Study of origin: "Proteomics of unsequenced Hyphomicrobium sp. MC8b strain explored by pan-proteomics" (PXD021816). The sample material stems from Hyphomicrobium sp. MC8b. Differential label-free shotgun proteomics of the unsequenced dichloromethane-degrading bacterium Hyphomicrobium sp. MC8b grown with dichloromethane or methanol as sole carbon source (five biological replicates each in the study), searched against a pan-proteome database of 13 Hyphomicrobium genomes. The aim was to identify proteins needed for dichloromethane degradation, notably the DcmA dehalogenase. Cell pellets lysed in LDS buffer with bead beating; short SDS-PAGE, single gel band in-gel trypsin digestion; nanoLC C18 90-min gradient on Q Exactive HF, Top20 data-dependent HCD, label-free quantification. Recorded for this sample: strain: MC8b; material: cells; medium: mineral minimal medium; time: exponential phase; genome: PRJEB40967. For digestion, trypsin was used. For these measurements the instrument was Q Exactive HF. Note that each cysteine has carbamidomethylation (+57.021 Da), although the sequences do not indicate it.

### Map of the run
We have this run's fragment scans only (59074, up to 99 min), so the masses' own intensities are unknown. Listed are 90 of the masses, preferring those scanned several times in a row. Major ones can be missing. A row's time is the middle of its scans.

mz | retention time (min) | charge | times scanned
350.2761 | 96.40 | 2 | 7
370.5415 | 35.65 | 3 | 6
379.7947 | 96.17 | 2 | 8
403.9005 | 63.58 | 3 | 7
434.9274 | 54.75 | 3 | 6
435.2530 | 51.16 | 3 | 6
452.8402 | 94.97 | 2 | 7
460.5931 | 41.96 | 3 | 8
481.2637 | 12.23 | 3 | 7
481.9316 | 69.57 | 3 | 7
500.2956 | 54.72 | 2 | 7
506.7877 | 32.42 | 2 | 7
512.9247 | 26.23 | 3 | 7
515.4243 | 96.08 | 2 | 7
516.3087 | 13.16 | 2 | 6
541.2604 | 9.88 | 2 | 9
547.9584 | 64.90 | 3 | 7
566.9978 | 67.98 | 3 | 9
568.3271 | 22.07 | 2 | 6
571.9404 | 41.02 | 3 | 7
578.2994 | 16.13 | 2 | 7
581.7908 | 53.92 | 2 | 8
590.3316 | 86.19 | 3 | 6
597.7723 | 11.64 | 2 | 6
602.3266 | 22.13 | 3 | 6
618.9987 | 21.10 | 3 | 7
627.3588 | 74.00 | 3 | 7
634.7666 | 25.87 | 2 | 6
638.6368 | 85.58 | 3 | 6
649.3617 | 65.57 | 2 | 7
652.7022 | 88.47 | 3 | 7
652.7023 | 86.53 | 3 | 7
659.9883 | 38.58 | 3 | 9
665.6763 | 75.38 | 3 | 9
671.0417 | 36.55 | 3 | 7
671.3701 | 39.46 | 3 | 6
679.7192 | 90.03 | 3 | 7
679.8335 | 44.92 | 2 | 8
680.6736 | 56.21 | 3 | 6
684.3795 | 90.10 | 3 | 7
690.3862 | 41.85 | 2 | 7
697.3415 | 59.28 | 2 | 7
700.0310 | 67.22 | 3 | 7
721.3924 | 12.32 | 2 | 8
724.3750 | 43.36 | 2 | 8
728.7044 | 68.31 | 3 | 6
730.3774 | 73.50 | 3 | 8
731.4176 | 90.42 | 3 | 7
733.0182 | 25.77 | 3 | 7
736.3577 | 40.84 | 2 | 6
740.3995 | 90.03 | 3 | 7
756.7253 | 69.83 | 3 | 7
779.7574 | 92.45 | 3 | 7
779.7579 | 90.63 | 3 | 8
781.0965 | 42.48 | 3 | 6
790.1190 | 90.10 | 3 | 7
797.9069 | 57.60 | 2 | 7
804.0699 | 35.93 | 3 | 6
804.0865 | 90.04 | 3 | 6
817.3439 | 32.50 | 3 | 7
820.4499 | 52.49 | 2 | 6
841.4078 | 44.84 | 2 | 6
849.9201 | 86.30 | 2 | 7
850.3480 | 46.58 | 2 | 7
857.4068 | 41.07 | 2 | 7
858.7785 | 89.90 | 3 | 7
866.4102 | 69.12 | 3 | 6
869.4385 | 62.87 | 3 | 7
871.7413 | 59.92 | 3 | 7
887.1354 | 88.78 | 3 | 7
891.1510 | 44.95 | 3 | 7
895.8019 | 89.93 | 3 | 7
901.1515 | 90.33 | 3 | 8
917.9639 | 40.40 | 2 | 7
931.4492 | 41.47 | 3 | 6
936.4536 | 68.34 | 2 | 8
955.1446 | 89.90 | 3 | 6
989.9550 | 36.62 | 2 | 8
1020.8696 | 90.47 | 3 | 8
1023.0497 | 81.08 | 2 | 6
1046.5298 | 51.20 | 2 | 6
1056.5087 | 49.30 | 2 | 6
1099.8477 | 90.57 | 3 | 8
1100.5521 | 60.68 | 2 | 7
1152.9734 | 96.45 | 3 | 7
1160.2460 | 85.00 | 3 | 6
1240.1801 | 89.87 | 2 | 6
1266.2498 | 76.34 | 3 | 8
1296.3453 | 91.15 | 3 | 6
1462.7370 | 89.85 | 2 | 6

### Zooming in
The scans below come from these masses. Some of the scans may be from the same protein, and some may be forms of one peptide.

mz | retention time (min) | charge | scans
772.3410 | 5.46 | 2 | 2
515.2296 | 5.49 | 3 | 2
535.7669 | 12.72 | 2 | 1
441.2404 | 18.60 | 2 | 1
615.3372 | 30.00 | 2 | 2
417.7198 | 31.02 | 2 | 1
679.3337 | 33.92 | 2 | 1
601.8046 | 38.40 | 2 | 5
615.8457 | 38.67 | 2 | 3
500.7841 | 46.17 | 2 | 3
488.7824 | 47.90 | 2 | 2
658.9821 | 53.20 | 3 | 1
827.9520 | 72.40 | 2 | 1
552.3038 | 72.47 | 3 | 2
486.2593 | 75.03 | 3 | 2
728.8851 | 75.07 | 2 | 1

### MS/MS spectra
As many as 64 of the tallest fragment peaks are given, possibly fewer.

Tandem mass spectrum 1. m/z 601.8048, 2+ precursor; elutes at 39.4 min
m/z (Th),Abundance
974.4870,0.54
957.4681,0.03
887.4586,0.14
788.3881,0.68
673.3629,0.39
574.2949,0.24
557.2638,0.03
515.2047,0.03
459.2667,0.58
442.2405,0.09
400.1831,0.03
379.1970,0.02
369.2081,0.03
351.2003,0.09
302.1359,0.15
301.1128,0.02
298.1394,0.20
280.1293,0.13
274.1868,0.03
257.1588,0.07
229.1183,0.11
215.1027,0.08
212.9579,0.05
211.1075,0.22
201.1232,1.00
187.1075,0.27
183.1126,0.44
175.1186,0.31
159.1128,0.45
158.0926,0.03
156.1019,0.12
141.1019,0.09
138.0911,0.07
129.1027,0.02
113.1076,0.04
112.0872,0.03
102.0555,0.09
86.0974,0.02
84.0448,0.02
Assigned peaks: 175.12 -> y1; 274.19 -> y2; 459.27 -> y4; 574.29 -> y5; 673.36 -> y6; 788.39 -> y7; 887.46 -> y8; 974.49 -> y9; 229.12 -> b2; 158.09 -> y1-NH3; 257.16 -> y2-NH3; 442.24 -> y4-NH3; 557.26 -> y5-NH3; 957.47 -> y9-NH3; 211.11 -> b2-H2O; 298.14 -> b3-H2O; 102.06 -> a1; 201.12 -> a2; 159.11 -> int VS-CO; 187.11 -> int VS; 215.10 -> int VD; 301.11 -> int DNA; 302.14 -> int SVD; 400.18 -> int VDNA; 84.04 -> imm(E-H2O); 112.09 -> imm(R-NH3)
Top candidate: EVSVDVDNAVR, almost certain, 99%

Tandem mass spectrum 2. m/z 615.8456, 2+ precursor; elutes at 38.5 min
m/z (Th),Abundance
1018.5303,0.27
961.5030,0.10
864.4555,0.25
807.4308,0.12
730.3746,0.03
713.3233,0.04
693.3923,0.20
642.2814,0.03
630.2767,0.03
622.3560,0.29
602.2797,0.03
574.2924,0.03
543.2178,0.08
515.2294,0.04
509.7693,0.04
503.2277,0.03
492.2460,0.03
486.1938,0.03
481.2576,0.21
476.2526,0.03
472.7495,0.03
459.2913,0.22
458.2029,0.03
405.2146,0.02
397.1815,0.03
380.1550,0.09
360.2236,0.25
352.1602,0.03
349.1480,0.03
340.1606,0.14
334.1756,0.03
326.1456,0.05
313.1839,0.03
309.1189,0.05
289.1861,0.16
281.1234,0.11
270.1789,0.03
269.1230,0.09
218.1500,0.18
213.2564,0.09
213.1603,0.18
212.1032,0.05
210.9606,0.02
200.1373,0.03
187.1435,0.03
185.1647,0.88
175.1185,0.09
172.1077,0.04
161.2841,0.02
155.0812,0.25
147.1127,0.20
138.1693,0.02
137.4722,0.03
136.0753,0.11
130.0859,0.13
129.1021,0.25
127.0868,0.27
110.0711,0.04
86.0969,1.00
Assigned peaks: 147.11 -> y1; 218.15 -> y2; 289.19 -> y3; 360.22 -> y4; 459.29 -> y5; 622.36 -> y6; 693.39 -> y7; 807.43 -> y8; 864.46 -> y9; 961.50 -> y10; 481.26 -> y10++; 1018.53 -> y11; 509.77 -> y11++; 213.16 -> b2; 270.18 -> b3; 129.10 -> y1-H2O; 130.09 -> y1-NH3; 200.14 -> y2-H2O; 472.75 -> y10-NH3++; 185.16 -> a2; 127.09 -> int GP-CO; 155.08 -> int GP; 212.10 -> int GPG; 269.12 -> int PGN; 313.18 -> int VAAA; 326.15 -> int GPGN; 334.18 -> int AYV; 340.16 -> int PGNA; 349.15 -> int NAY; 405.21 -> int AYVA; 503.23 -> int PGNAY; 86.10 -> imm(L/I); 136.08 -> imm(Y)
Top candidate: IVGPGNAYVAAAK, almost certain, 99%

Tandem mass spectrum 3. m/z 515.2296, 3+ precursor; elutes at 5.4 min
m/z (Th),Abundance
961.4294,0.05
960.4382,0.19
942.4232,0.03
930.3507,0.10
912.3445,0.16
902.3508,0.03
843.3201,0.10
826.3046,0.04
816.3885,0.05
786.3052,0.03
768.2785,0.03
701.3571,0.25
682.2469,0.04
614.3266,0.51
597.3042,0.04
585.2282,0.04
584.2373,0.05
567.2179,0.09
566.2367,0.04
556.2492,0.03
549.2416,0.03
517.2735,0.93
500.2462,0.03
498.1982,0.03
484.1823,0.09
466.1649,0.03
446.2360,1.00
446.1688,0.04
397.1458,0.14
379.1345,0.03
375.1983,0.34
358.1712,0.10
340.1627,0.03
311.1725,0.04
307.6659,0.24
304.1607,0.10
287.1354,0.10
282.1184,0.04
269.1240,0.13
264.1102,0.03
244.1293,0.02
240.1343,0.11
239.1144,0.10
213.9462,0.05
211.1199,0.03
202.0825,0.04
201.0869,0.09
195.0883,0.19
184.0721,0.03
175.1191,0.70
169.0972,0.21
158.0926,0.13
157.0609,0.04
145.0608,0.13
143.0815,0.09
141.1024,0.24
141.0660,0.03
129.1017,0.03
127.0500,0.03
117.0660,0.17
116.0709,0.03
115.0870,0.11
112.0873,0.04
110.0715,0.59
Assigned peaks: -
Top candidate: unassigned

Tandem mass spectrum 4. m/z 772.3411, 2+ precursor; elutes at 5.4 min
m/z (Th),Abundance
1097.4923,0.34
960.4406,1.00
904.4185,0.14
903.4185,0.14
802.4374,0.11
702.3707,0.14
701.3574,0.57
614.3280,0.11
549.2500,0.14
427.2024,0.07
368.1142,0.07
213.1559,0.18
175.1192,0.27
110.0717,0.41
Assigned peaks: -
Top candidate: not identified

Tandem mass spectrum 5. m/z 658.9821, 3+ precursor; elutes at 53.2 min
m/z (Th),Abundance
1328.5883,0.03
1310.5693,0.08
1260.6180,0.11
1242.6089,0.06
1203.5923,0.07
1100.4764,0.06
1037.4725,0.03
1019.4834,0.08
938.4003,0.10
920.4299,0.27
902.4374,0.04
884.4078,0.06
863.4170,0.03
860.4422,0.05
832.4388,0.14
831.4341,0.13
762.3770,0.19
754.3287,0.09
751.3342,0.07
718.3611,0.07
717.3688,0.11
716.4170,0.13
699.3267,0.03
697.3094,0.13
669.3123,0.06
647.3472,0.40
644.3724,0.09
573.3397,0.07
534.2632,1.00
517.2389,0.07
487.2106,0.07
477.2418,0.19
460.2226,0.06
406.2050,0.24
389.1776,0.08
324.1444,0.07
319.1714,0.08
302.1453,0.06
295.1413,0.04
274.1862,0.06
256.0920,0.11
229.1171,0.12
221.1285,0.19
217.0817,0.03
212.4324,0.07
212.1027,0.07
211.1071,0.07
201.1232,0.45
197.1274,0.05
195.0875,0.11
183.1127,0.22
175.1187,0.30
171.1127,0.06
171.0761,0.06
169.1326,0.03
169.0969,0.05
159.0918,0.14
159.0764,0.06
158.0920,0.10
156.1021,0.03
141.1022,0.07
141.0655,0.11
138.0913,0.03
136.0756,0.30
Assigned peaks: 175.12 -> y1; 319.17 -> y3; 406.21 -> y4; 477.24 -> y5; 534.26 -> y6; 647.35 -> y7; 762.38 -> y8; 863.42 -> y9; 1203.59 -> y13; 1260.62 -> y14; 229.12 -> b2; 1328.59 -> b12; 158.09 -> y1-NH3; 302.15 -> y3-NH3; 389.18 -> y4-NH3; 517.24 -> y6-NH3; 902.44 -> y10-H2O; 1242.61 -> y14-H2O; 211.11 -> b2-H2O; 697.31 -> b5-H2O; 754.33 -> b6-H2O; 1037.47 -> b9-H2O; 1310.57 -> b12-H2O; 201.12 -> a2; 141.07 -> int GT-H2O; 159.08 -> int GT; 171.11 -> int LG; 195.09 -> int HG; 217.08 -> int TD; 324.14 -> int WH; 487.21 -> int YWH; 136.08 -> imm(Y); 159.09 -> imm(W)
Top candidate: EVYWHGPSVGTDLGASGSR, almost certain, 99%

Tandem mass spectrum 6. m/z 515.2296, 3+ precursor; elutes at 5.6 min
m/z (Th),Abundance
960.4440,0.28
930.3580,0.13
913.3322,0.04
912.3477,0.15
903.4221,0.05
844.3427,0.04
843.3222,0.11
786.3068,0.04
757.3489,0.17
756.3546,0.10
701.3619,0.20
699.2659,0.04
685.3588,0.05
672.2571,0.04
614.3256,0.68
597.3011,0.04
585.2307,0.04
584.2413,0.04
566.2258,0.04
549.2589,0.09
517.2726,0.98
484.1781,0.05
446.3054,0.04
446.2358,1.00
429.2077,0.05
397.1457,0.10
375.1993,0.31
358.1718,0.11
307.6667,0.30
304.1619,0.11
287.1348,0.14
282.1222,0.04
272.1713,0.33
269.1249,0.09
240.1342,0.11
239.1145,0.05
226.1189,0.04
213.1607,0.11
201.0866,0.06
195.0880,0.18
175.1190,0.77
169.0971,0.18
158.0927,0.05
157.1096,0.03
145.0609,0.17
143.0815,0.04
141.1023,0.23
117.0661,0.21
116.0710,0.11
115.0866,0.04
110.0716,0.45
Assigned peaks: -
Top candidate: unknown

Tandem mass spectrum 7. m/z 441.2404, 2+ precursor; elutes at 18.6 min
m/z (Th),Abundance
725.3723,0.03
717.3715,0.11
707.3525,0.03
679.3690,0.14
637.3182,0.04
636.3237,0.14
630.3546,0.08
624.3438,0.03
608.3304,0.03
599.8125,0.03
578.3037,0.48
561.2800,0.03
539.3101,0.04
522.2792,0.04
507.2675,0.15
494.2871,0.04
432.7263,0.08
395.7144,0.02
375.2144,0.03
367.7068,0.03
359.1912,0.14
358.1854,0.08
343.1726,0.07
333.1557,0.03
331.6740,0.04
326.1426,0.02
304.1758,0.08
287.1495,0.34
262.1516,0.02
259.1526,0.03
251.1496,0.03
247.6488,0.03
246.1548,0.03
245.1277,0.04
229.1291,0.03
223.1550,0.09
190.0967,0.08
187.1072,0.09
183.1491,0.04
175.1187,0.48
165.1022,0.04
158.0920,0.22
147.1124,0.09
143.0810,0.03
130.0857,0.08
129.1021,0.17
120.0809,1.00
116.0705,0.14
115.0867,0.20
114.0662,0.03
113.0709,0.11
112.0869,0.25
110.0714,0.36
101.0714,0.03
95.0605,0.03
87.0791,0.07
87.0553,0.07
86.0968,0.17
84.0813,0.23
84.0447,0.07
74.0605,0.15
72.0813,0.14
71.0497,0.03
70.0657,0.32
Assigned peaks: 175.12 -> y1; 246.15 -> y2; 507.27 -> y4; 578.30 -> y5; 367.71 -> y6++; 304.18 -> b2; 375.21 -> b3; 522.28 -> b4; 636.32 -> b5; 707.35 -> b6; 158.09 -> y1-NH3; 229.13 -> y2-NH3; 343.17 -> y3-NH3; 561.28 -> y5-NH3; 717.37 -> y6-NH3; 359.19 -> y6-NH3++; 287.15 -> b2-NH3; 358.19 -> b3-NH3; 494.29 -> a4; 608.33 -> a5; 679.37 -> a6; 432.73 -> parent-NH3++; 333.16 -> int AFN; 87.06 -> imm(N); 112.09 -> imm(R-NH3); 120.08 -> imm(F)
Top candidate: FRAFNAR, almost certain, 99%

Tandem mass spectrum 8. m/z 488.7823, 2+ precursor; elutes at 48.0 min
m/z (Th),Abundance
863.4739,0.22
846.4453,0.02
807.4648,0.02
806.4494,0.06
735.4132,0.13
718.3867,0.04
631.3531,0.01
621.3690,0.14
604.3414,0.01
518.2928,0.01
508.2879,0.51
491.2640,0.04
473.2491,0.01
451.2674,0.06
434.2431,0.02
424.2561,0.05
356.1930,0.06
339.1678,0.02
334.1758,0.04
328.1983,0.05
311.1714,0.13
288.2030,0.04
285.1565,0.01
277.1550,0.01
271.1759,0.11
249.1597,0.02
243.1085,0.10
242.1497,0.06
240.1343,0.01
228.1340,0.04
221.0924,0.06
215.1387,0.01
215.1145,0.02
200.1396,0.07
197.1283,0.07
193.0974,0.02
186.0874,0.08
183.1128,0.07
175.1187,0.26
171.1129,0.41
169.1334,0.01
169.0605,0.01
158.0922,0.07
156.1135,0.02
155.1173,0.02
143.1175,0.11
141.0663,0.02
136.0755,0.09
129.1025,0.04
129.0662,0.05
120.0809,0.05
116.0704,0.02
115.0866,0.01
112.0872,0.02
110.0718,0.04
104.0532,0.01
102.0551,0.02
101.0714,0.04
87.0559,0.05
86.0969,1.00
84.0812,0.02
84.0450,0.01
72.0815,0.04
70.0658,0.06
Assigned peaks: -
Top candidate: unidentified

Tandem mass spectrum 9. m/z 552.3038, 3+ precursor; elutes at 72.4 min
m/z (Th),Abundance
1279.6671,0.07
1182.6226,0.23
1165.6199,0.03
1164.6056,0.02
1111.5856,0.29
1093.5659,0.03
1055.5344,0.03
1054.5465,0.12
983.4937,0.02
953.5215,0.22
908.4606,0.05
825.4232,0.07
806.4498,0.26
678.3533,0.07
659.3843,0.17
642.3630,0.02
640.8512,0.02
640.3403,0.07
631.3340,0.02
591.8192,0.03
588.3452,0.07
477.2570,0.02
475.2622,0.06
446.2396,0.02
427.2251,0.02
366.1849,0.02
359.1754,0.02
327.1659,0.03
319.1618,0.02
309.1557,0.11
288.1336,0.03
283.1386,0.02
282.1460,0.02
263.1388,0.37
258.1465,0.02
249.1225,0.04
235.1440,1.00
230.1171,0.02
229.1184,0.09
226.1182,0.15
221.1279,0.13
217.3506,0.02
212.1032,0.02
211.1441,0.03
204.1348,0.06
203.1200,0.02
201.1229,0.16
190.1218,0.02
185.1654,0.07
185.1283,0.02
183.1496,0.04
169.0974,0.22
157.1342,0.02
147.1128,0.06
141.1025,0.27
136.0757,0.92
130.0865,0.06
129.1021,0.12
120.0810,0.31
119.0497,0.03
Assigned peaks: 147.11 -> y1; 204.13 -> y2; 319.16 -> y3; 475.26 -> y4; 588.35 -> y5; 659.38 -> y6; 806.45 -> y7; 953.52 -> y8; 477.26 -> y8++; 1111.59 -> y10; 1182.62 -> y11; 591.82 -> y11++; 1279.67 -> y12; 640.34 -> y12++; 263.14 -> b2; 129.10 -> y1-H2O; 130.09 -> y1-NH3; 642.36 -> y6-NH3; 1093.57 -> y10-H2O; 1164.61 -> y11-H2O; 631.33 -> y12-H2O++; 235.14 -> a2; 141.10 -> int PA-CO; 157.13 -> int AI-CO; 169.10 -> int PA; 183.15 -> int LP-CO; 185.13 -> int AI; 211.14 -> int LP; 221.13 -> int TF-CO; 226.12 -> int PAG; 249.12 -> int TF; 327.17 -> int PAGT; 120.08 -> imm(F); 136.08 -> imm(Y)
Top candidate: YVLPAGTFFAIRDGK, almost certain, 99%

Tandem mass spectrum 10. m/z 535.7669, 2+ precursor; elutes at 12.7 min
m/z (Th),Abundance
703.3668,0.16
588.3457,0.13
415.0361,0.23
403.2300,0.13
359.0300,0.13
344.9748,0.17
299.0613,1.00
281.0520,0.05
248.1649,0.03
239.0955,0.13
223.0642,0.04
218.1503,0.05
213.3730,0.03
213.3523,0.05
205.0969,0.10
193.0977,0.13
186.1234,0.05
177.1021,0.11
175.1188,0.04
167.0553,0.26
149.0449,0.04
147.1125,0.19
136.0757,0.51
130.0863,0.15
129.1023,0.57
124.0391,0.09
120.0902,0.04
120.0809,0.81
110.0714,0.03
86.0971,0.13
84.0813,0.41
Assigned peaks: 147.11 -> y1; 218.15 -> y2; 403.23 -> y4; 588.35 -> y6; 703.37 -> y7; 205.10 -> b2; 129.10 -> y1-H2O; 130.09 -> y1-NH3; 177.10 -> a2; 84.08 -> imm(K-NH3); 120.08 -> imm(F); 136.08 -> imm(Y)
Top candidate: FGYDGKGQAK, almost certain, 99%

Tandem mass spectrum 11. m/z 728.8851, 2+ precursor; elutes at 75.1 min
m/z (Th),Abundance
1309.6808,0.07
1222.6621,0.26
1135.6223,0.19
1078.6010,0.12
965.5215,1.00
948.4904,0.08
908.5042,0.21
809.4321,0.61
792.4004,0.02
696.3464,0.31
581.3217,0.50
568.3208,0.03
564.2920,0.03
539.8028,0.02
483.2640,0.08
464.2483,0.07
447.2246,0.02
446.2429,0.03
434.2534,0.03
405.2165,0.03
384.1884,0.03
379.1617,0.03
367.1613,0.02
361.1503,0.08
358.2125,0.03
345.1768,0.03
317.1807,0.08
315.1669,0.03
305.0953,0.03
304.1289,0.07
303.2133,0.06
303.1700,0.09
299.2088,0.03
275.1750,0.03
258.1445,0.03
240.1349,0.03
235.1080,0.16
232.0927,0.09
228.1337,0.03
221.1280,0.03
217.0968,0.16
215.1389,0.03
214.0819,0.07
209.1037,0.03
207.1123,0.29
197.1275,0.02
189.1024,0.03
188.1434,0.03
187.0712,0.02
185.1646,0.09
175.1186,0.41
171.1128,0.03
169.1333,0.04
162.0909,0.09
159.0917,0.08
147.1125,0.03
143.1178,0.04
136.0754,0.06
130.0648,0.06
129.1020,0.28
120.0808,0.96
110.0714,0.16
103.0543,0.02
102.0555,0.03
Assigned peaks: 175.12 -> y1; 303.21 -> y2; 434.25 -> y3; 581.32 -> y4; 696.35 -> y5; 809.43 -> y6; 405.22 -> y6++; 908.50 -> y7; 965.52 -> y8; 483.26 -> y8++; 1078.60 -> y9; 539.80 -> y9++; 1135.62 -> y10; 568.32 -> y10++; 1222.66 -> y11; 1309.68 -> y12; 235.11 -> b2; 379.16 -> b4; 564.29 -> y4-NH3; 792.40 -> y6-NH3; 446.24 -> y7-NH3++; 948.49 -> y8-NH3; 217.10 -> b2-H2O; 304.13 -> b3-H2O; 361.15 -> b4-H2O; 207.11 -> a2; 143.12 -> int GL-CO; 171.11 -> int GL; 214.08 -> int SSG-H2O; 228.13 -> int GLG; 232.09 -> int SSG; 240.13 -> int SGL-H2O; 258.14 -> int SGL; 315.17 -> int SGLG; 345.18 -> int SSGL; 120.08 -> imm(F)
Top candidate: FSSGLGVLDFMKR, almost certain, 99%

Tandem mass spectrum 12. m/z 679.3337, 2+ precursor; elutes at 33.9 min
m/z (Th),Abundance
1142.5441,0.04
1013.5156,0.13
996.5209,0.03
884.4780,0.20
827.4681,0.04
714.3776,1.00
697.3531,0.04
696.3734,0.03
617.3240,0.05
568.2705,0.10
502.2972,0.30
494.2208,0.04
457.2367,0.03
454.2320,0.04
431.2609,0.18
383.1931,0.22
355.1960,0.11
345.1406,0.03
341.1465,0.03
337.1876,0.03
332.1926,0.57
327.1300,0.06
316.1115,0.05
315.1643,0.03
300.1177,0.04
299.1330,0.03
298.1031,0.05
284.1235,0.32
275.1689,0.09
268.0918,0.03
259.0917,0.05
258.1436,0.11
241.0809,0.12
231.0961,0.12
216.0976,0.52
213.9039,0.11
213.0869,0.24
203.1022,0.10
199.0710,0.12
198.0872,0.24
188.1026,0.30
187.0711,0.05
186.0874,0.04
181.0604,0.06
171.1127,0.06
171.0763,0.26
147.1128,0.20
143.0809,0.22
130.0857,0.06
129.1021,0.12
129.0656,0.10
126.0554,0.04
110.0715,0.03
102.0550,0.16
Assigned peaks: 147.11 -> y1; 275.17 -> y2; 332.19 -> y3; 431.26 -> y4; 502.30 -> y5; 617.32 -> y6; 714.38 -> y7; 827.47 -> y8; 884.48 -> y9; 1013.52 -> y10; 216.10 -> b2; 345.14 -> b3; 129.10 -> y1-H2O; 130.09 -> y1-NH3; 258.14 -> y2-NH3; 315.16 -> y3-NH3; 696.37 -> y7-H2O; 697.35 -> y7-NH3; 198.09 -> b2-H2O; 199.07 -> b2-NH3; 327.13 -> b3-H2O; 188.10 -> a2; 171.11 -> int GL; 186.09 -> int GQ; 187.07 -> int EG; 203.10 -> int TE-CO; 213.09 -> int PD; 231.10 -> int TE; 241.08 -> int EE-H2O; 259.09 -> int EE; 284.12 -> int PDA; 298.10 -> int EEG-H2O; 316.11 -> int EEG; 383.19 -> int GLPD; 568.27 -> int PDAVGQ; 102.06 -> imm(E)
Top candidate: NTEEGLPDAVGQK, almost certain, 99%

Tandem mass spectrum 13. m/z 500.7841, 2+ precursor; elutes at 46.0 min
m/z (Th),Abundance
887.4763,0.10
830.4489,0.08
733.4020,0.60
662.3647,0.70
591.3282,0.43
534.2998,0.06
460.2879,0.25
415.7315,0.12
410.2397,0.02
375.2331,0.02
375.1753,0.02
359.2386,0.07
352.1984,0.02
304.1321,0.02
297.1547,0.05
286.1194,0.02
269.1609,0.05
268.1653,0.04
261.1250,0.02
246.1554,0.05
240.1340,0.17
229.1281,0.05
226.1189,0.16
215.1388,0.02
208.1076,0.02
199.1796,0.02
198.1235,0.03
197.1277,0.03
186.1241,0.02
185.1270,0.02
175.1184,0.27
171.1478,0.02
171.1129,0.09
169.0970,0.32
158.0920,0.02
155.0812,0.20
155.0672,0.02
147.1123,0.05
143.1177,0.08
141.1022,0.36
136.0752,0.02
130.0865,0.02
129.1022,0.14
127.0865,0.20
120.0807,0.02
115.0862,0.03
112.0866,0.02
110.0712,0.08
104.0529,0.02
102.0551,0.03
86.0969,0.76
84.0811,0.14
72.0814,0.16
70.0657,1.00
Assigned peaks: 175.12 -> y1; 246.16 -> y2; 359.24 -> y3; 460.29 -> y4; 591.33 -> y5; 662.36 -> y6; 733.40 -> y7; 830.45 -> y8; 415.73 -> y8++; 887.48 -> y9; 171.11 -> b2; 268.17 -> b3; 410.24 -> b5; 158.09 -> y1-NH3; 229.13 -> y2-NH3; 143.12 -> a2; 127.09 -> int GP-CO; 141.10 -> int PA-CO; 155.08 -> int GP; 169.10 -> int PA; 185.13 -> int LA; 197.13 -> int TL-H2O; 215.14 -> int TL; 226.12 -> int GPA; 240.13 -> int PAA; 286.12 -> int AMT-H2O; 297.15 -> int GPAA; 304.13 -> int AMT; 70.07 -> imm(P); 86.10 -> imm(L/I); 104.05 -> imm(M); 112.09 -> imm(R-NH3)
Top candidate: LGPAAMTLAR, more likely than not, 65%; IGPAAMTLAR, less likely, 35%
These differ only by I and L, which have the same mass.

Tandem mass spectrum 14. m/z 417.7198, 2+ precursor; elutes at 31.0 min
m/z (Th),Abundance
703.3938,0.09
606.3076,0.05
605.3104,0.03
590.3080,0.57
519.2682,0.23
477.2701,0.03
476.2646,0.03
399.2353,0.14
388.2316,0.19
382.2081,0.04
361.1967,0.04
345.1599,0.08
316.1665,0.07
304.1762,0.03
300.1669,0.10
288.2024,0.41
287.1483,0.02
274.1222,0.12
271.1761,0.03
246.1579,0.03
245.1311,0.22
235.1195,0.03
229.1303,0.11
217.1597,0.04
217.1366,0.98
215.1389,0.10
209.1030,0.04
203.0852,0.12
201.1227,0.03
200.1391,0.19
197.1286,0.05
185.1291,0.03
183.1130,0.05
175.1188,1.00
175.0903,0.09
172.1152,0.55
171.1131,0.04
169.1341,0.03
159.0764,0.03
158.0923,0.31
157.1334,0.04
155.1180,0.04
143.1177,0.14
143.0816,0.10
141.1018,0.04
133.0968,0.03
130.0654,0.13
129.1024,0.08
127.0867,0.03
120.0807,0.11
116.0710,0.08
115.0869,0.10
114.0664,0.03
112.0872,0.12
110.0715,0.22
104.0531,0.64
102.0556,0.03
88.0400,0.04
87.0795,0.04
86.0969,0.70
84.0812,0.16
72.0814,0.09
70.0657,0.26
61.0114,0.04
Assigned peaks: 175.12 -> y1; 246.16 -> y2; 388.23 -> y4; 519.27 -> y5; 590.31 -> y6; 703.39 -> y7; 245.13 -> b2; 316.17 -> b3; 158.09 -> y1-NH3; 229.13 -> y2-NH3; 300.17 -> y3-NH3; 287.15 -> y6-NH3++; 217.14 -> a2; 115.09 -> int AA-CO; 143.08 -> int AA; 157.13 -> int LA-CO; 175.09 -> int AM-CO; 185.13 -> int LA; 203.09 -> int AM; 274.12 -> int AMA; 345.16 -> int AMAA; 86.10 -> imm(L/I); 104.05 -> imm(M); 112.09 -> imm(R-NH3)
Top candidate: MLAMAAAR, almost certain, 99%

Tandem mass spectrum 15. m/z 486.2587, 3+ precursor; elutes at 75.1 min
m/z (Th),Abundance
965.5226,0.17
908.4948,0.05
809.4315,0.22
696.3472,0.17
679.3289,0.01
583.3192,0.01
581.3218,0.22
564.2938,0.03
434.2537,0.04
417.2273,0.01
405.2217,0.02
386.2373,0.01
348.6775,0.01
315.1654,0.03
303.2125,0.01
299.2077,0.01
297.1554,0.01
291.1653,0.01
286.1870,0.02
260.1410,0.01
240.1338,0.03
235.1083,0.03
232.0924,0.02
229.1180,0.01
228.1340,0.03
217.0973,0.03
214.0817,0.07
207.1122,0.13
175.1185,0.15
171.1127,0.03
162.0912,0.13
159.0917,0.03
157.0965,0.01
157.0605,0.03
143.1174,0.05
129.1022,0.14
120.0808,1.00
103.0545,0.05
The same neutral mass as scan 11, in a different charge state and at about the same time. Shared peaks include scan 11's y2, y3, y4, y5, y6, y6++, y7 and y8.
Assigned peaks: 175.12 -> y1; 303.21 -> y2; 434.25 -> y3; 581.32 -> y4; 291.17 -> y4++; 696.35 -> y5; 348.68 -> y5++; 809.43 -> y6; 405.22 -> y6++; 908.49 -> y7; 965.52 -> y8; 235.11 -> b2; 286.19 -> y2-NH3; 417.23 -> y3-NH3; 564.29 -> y4-NH3; 217.10 -> b2-H2O; 207.11 -> a2; 129.10 -> int GV-CO; 143.12 -> int GL-CO; 157.10 -> int GV; 171.11 -> int GL; 214.08 -> int SSG-H2O; 228.13 -> int GLG; 229.12 -> int LD; 232.09 -> int SSG; 260.14 -> int MK; 315.17 -> int SGLG; 120.08 -> imm(F)
Top candidate: FSSGLGVLDFMKR, almost certain, 99%

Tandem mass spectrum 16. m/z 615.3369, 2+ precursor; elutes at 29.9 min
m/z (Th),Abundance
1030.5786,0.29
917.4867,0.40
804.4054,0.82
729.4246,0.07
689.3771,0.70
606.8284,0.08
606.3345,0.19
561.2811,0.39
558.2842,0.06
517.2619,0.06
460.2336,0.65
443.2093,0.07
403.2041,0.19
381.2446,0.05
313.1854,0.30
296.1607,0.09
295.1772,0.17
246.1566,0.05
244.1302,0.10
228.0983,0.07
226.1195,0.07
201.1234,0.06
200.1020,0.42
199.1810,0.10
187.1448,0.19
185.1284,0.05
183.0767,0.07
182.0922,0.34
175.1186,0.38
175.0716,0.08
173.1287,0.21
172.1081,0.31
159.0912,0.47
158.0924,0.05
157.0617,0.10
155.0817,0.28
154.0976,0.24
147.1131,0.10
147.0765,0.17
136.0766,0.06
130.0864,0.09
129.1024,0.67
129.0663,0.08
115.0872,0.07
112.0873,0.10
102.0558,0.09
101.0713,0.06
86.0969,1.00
Assigned peaks: 175.12 -> y1; 460.23 -> y4; 561.28 -> y5; 689.38 -> y6; 804.41 -> y7; 917.49 -> y8; 1030.58 -> y9; 200.10 -> b2; 313.19 -> b3; 158.09 -> y1-NH3; 443.21 -> y4-NH3; 182.09 -> b2-H2O; 183.08 -> b2-NH3; 295.18 -> b3-H2O; 296.16 -> b3-NH3; 101.07 -> a1; 172.11 -> a2; 606.33 -> parent-H2O++; 606.83 -> parent-NH3++; 185.13 -> int AL; 244.13 -> int DK; 86.10 -> imm(L/I); 112.09 -> imm(R-NH3)
Top candidate: QALIDKTPMGR, almost certain, 99%

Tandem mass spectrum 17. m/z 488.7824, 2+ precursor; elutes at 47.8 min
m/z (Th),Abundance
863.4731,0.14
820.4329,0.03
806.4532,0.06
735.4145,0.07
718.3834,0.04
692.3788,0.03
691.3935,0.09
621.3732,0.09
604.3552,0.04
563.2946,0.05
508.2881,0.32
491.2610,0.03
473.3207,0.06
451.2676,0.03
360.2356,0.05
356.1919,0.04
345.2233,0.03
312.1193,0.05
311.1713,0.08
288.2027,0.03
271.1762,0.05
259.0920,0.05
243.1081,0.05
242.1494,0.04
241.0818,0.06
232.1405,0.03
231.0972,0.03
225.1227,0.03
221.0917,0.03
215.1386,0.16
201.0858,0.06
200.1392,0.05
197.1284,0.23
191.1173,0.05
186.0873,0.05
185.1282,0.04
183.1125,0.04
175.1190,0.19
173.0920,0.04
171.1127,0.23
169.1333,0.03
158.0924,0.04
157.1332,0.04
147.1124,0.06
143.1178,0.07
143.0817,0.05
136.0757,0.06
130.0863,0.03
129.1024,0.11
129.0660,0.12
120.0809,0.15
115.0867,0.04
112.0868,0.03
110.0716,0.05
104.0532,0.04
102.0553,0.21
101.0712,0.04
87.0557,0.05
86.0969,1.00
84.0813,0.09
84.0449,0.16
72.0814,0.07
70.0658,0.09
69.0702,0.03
Assigned peaks: -
Top candidate: no peptide assigned

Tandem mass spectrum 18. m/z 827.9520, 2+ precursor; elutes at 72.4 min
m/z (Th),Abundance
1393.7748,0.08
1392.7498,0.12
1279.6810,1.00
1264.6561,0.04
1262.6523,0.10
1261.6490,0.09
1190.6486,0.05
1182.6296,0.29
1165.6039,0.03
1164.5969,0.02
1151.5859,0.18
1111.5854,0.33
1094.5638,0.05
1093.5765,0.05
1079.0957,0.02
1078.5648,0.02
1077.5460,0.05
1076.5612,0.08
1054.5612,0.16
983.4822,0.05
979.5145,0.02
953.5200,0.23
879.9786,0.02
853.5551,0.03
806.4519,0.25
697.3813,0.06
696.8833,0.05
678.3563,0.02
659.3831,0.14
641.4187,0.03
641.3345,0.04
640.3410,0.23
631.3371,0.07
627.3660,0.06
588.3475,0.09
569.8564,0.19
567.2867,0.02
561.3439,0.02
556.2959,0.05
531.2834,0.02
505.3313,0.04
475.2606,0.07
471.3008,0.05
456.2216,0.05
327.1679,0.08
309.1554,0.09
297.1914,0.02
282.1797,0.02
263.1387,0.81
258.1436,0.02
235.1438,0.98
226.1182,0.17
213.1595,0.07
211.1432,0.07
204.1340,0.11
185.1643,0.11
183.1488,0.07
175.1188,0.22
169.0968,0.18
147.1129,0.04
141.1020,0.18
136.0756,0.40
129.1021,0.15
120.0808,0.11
The same neutral mass as scan 9, in a different charge state and at about the same time. Recurring here: scan 9's y5, y6, y7, y8, y10, y11, y12 and y12++.
Assigned peaks: 147.11 -> y1; 204.13 -> y2; 475.26 -> y4; 588.35 -> y5; 659.38 -> y6; 806.45 -> y7; 953.52 -> y8; 1054.56 -> y9; 1111.59 -> y10; 556.30 -> y10++; 1182.63 -> y11; 1279.68 -> y12; 640.34 -> y12++; 1392.75 -> y13; 696.88 -> y13++; 263.14 -> b2; 129.10 -> y1-H2O; 1093.58 -> y10-H2O; 1094.56 -> y10-NH3; 1164.60 -> y11-H2O; 1165.60 -> y11-NH3; 1261.65 -> y12-H2O; 1262.65 -> y12-NH3; 631.34 -> y12-H2O++; 235.14 -> a2; 141.10 -> int PA-CO; 169.10 -> int PA; 183.15 -> int LP-CO; 185.16 -> int VL-CO; 211.14 -> int LP; 213.16 -> int VL; 226.12 -> int PAG; 282.18 -> int LPA; 327.17 -> int PAGT; 120.08 -> imm(F); 136.08 -> imm(Y); 697.38 -> y13++ isotope
Top candidate: YVLPAGTFFAIRDGK, almost certain, 99%

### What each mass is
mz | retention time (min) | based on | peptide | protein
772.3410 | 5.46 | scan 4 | not assigned | -
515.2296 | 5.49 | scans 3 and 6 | not assigned | -
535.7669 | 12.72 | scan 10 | FGYDGKGQAK | purK
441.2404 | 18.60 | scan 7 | FRAFNAR | SnoaL-like domain-containing protein (A0A1I7NWN4)
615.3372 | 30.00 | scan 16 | QALIDKTPMGR | -
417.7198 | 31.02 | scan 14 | MLAMAAAR | purK
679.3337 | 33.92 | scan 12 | NTEEGLPDAVGQK | SnoaL-like domain-containing protein (A0A1I7NWN4)
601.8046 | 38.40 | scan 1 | EVSVDVDNAVR | hisD
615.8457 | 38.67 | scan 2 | IVGPGNAYVAAAK | hisD
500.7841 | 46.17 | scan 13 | LGPAAMTLAR (I or L uncertain) | hisD
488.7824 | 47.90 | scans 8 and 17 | not assigned | -
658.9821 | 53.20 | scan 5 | EVYWHGPSVGTDLGASGSR | DUF1134 domain-containing protein (N0B638)
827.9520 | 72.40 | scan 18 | YVLPAGTFFAIRDGK | SnoaL-like domain-containing protein (A0A1I7NWN4)
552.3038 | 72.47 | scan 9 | YVLPAGTFFAIRDGK | SnoaL-like domain-containing protein (A0A1I7NWN4)
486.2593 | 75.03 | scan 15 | FSSGLGVLDFMKR | hisD
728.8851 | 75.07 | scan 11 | FSSGLGVLDFMKR | hisD

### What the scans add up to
- Scans 1, 2, 11, 13 and 15: 4 peptides of Histidinol dehydrogenase (hisD, N0BFA0, Hyphomicrobium denitrificans). These scans cover residues 25-35, 209-221, 378-390 and 404-413 of its 432 residues.
- Scans 7, 9, 12 and 18: 3 peptides of SnoaL-like domain-containing protein (SAMN04488557_4082, A0A1I7NWN4, Hyphomicrobium facile). These scans cover residues 57-63 and 98-125 of its 144 residues.
- Scans 10 and 14: 2 peptides of N5-carboxyaminoimidazole ribonucleotide synthase (purK, N0B641, Hyphomicrobium denitrificans). These scans cover residues 26-33 and 156-165 of its 366 residues.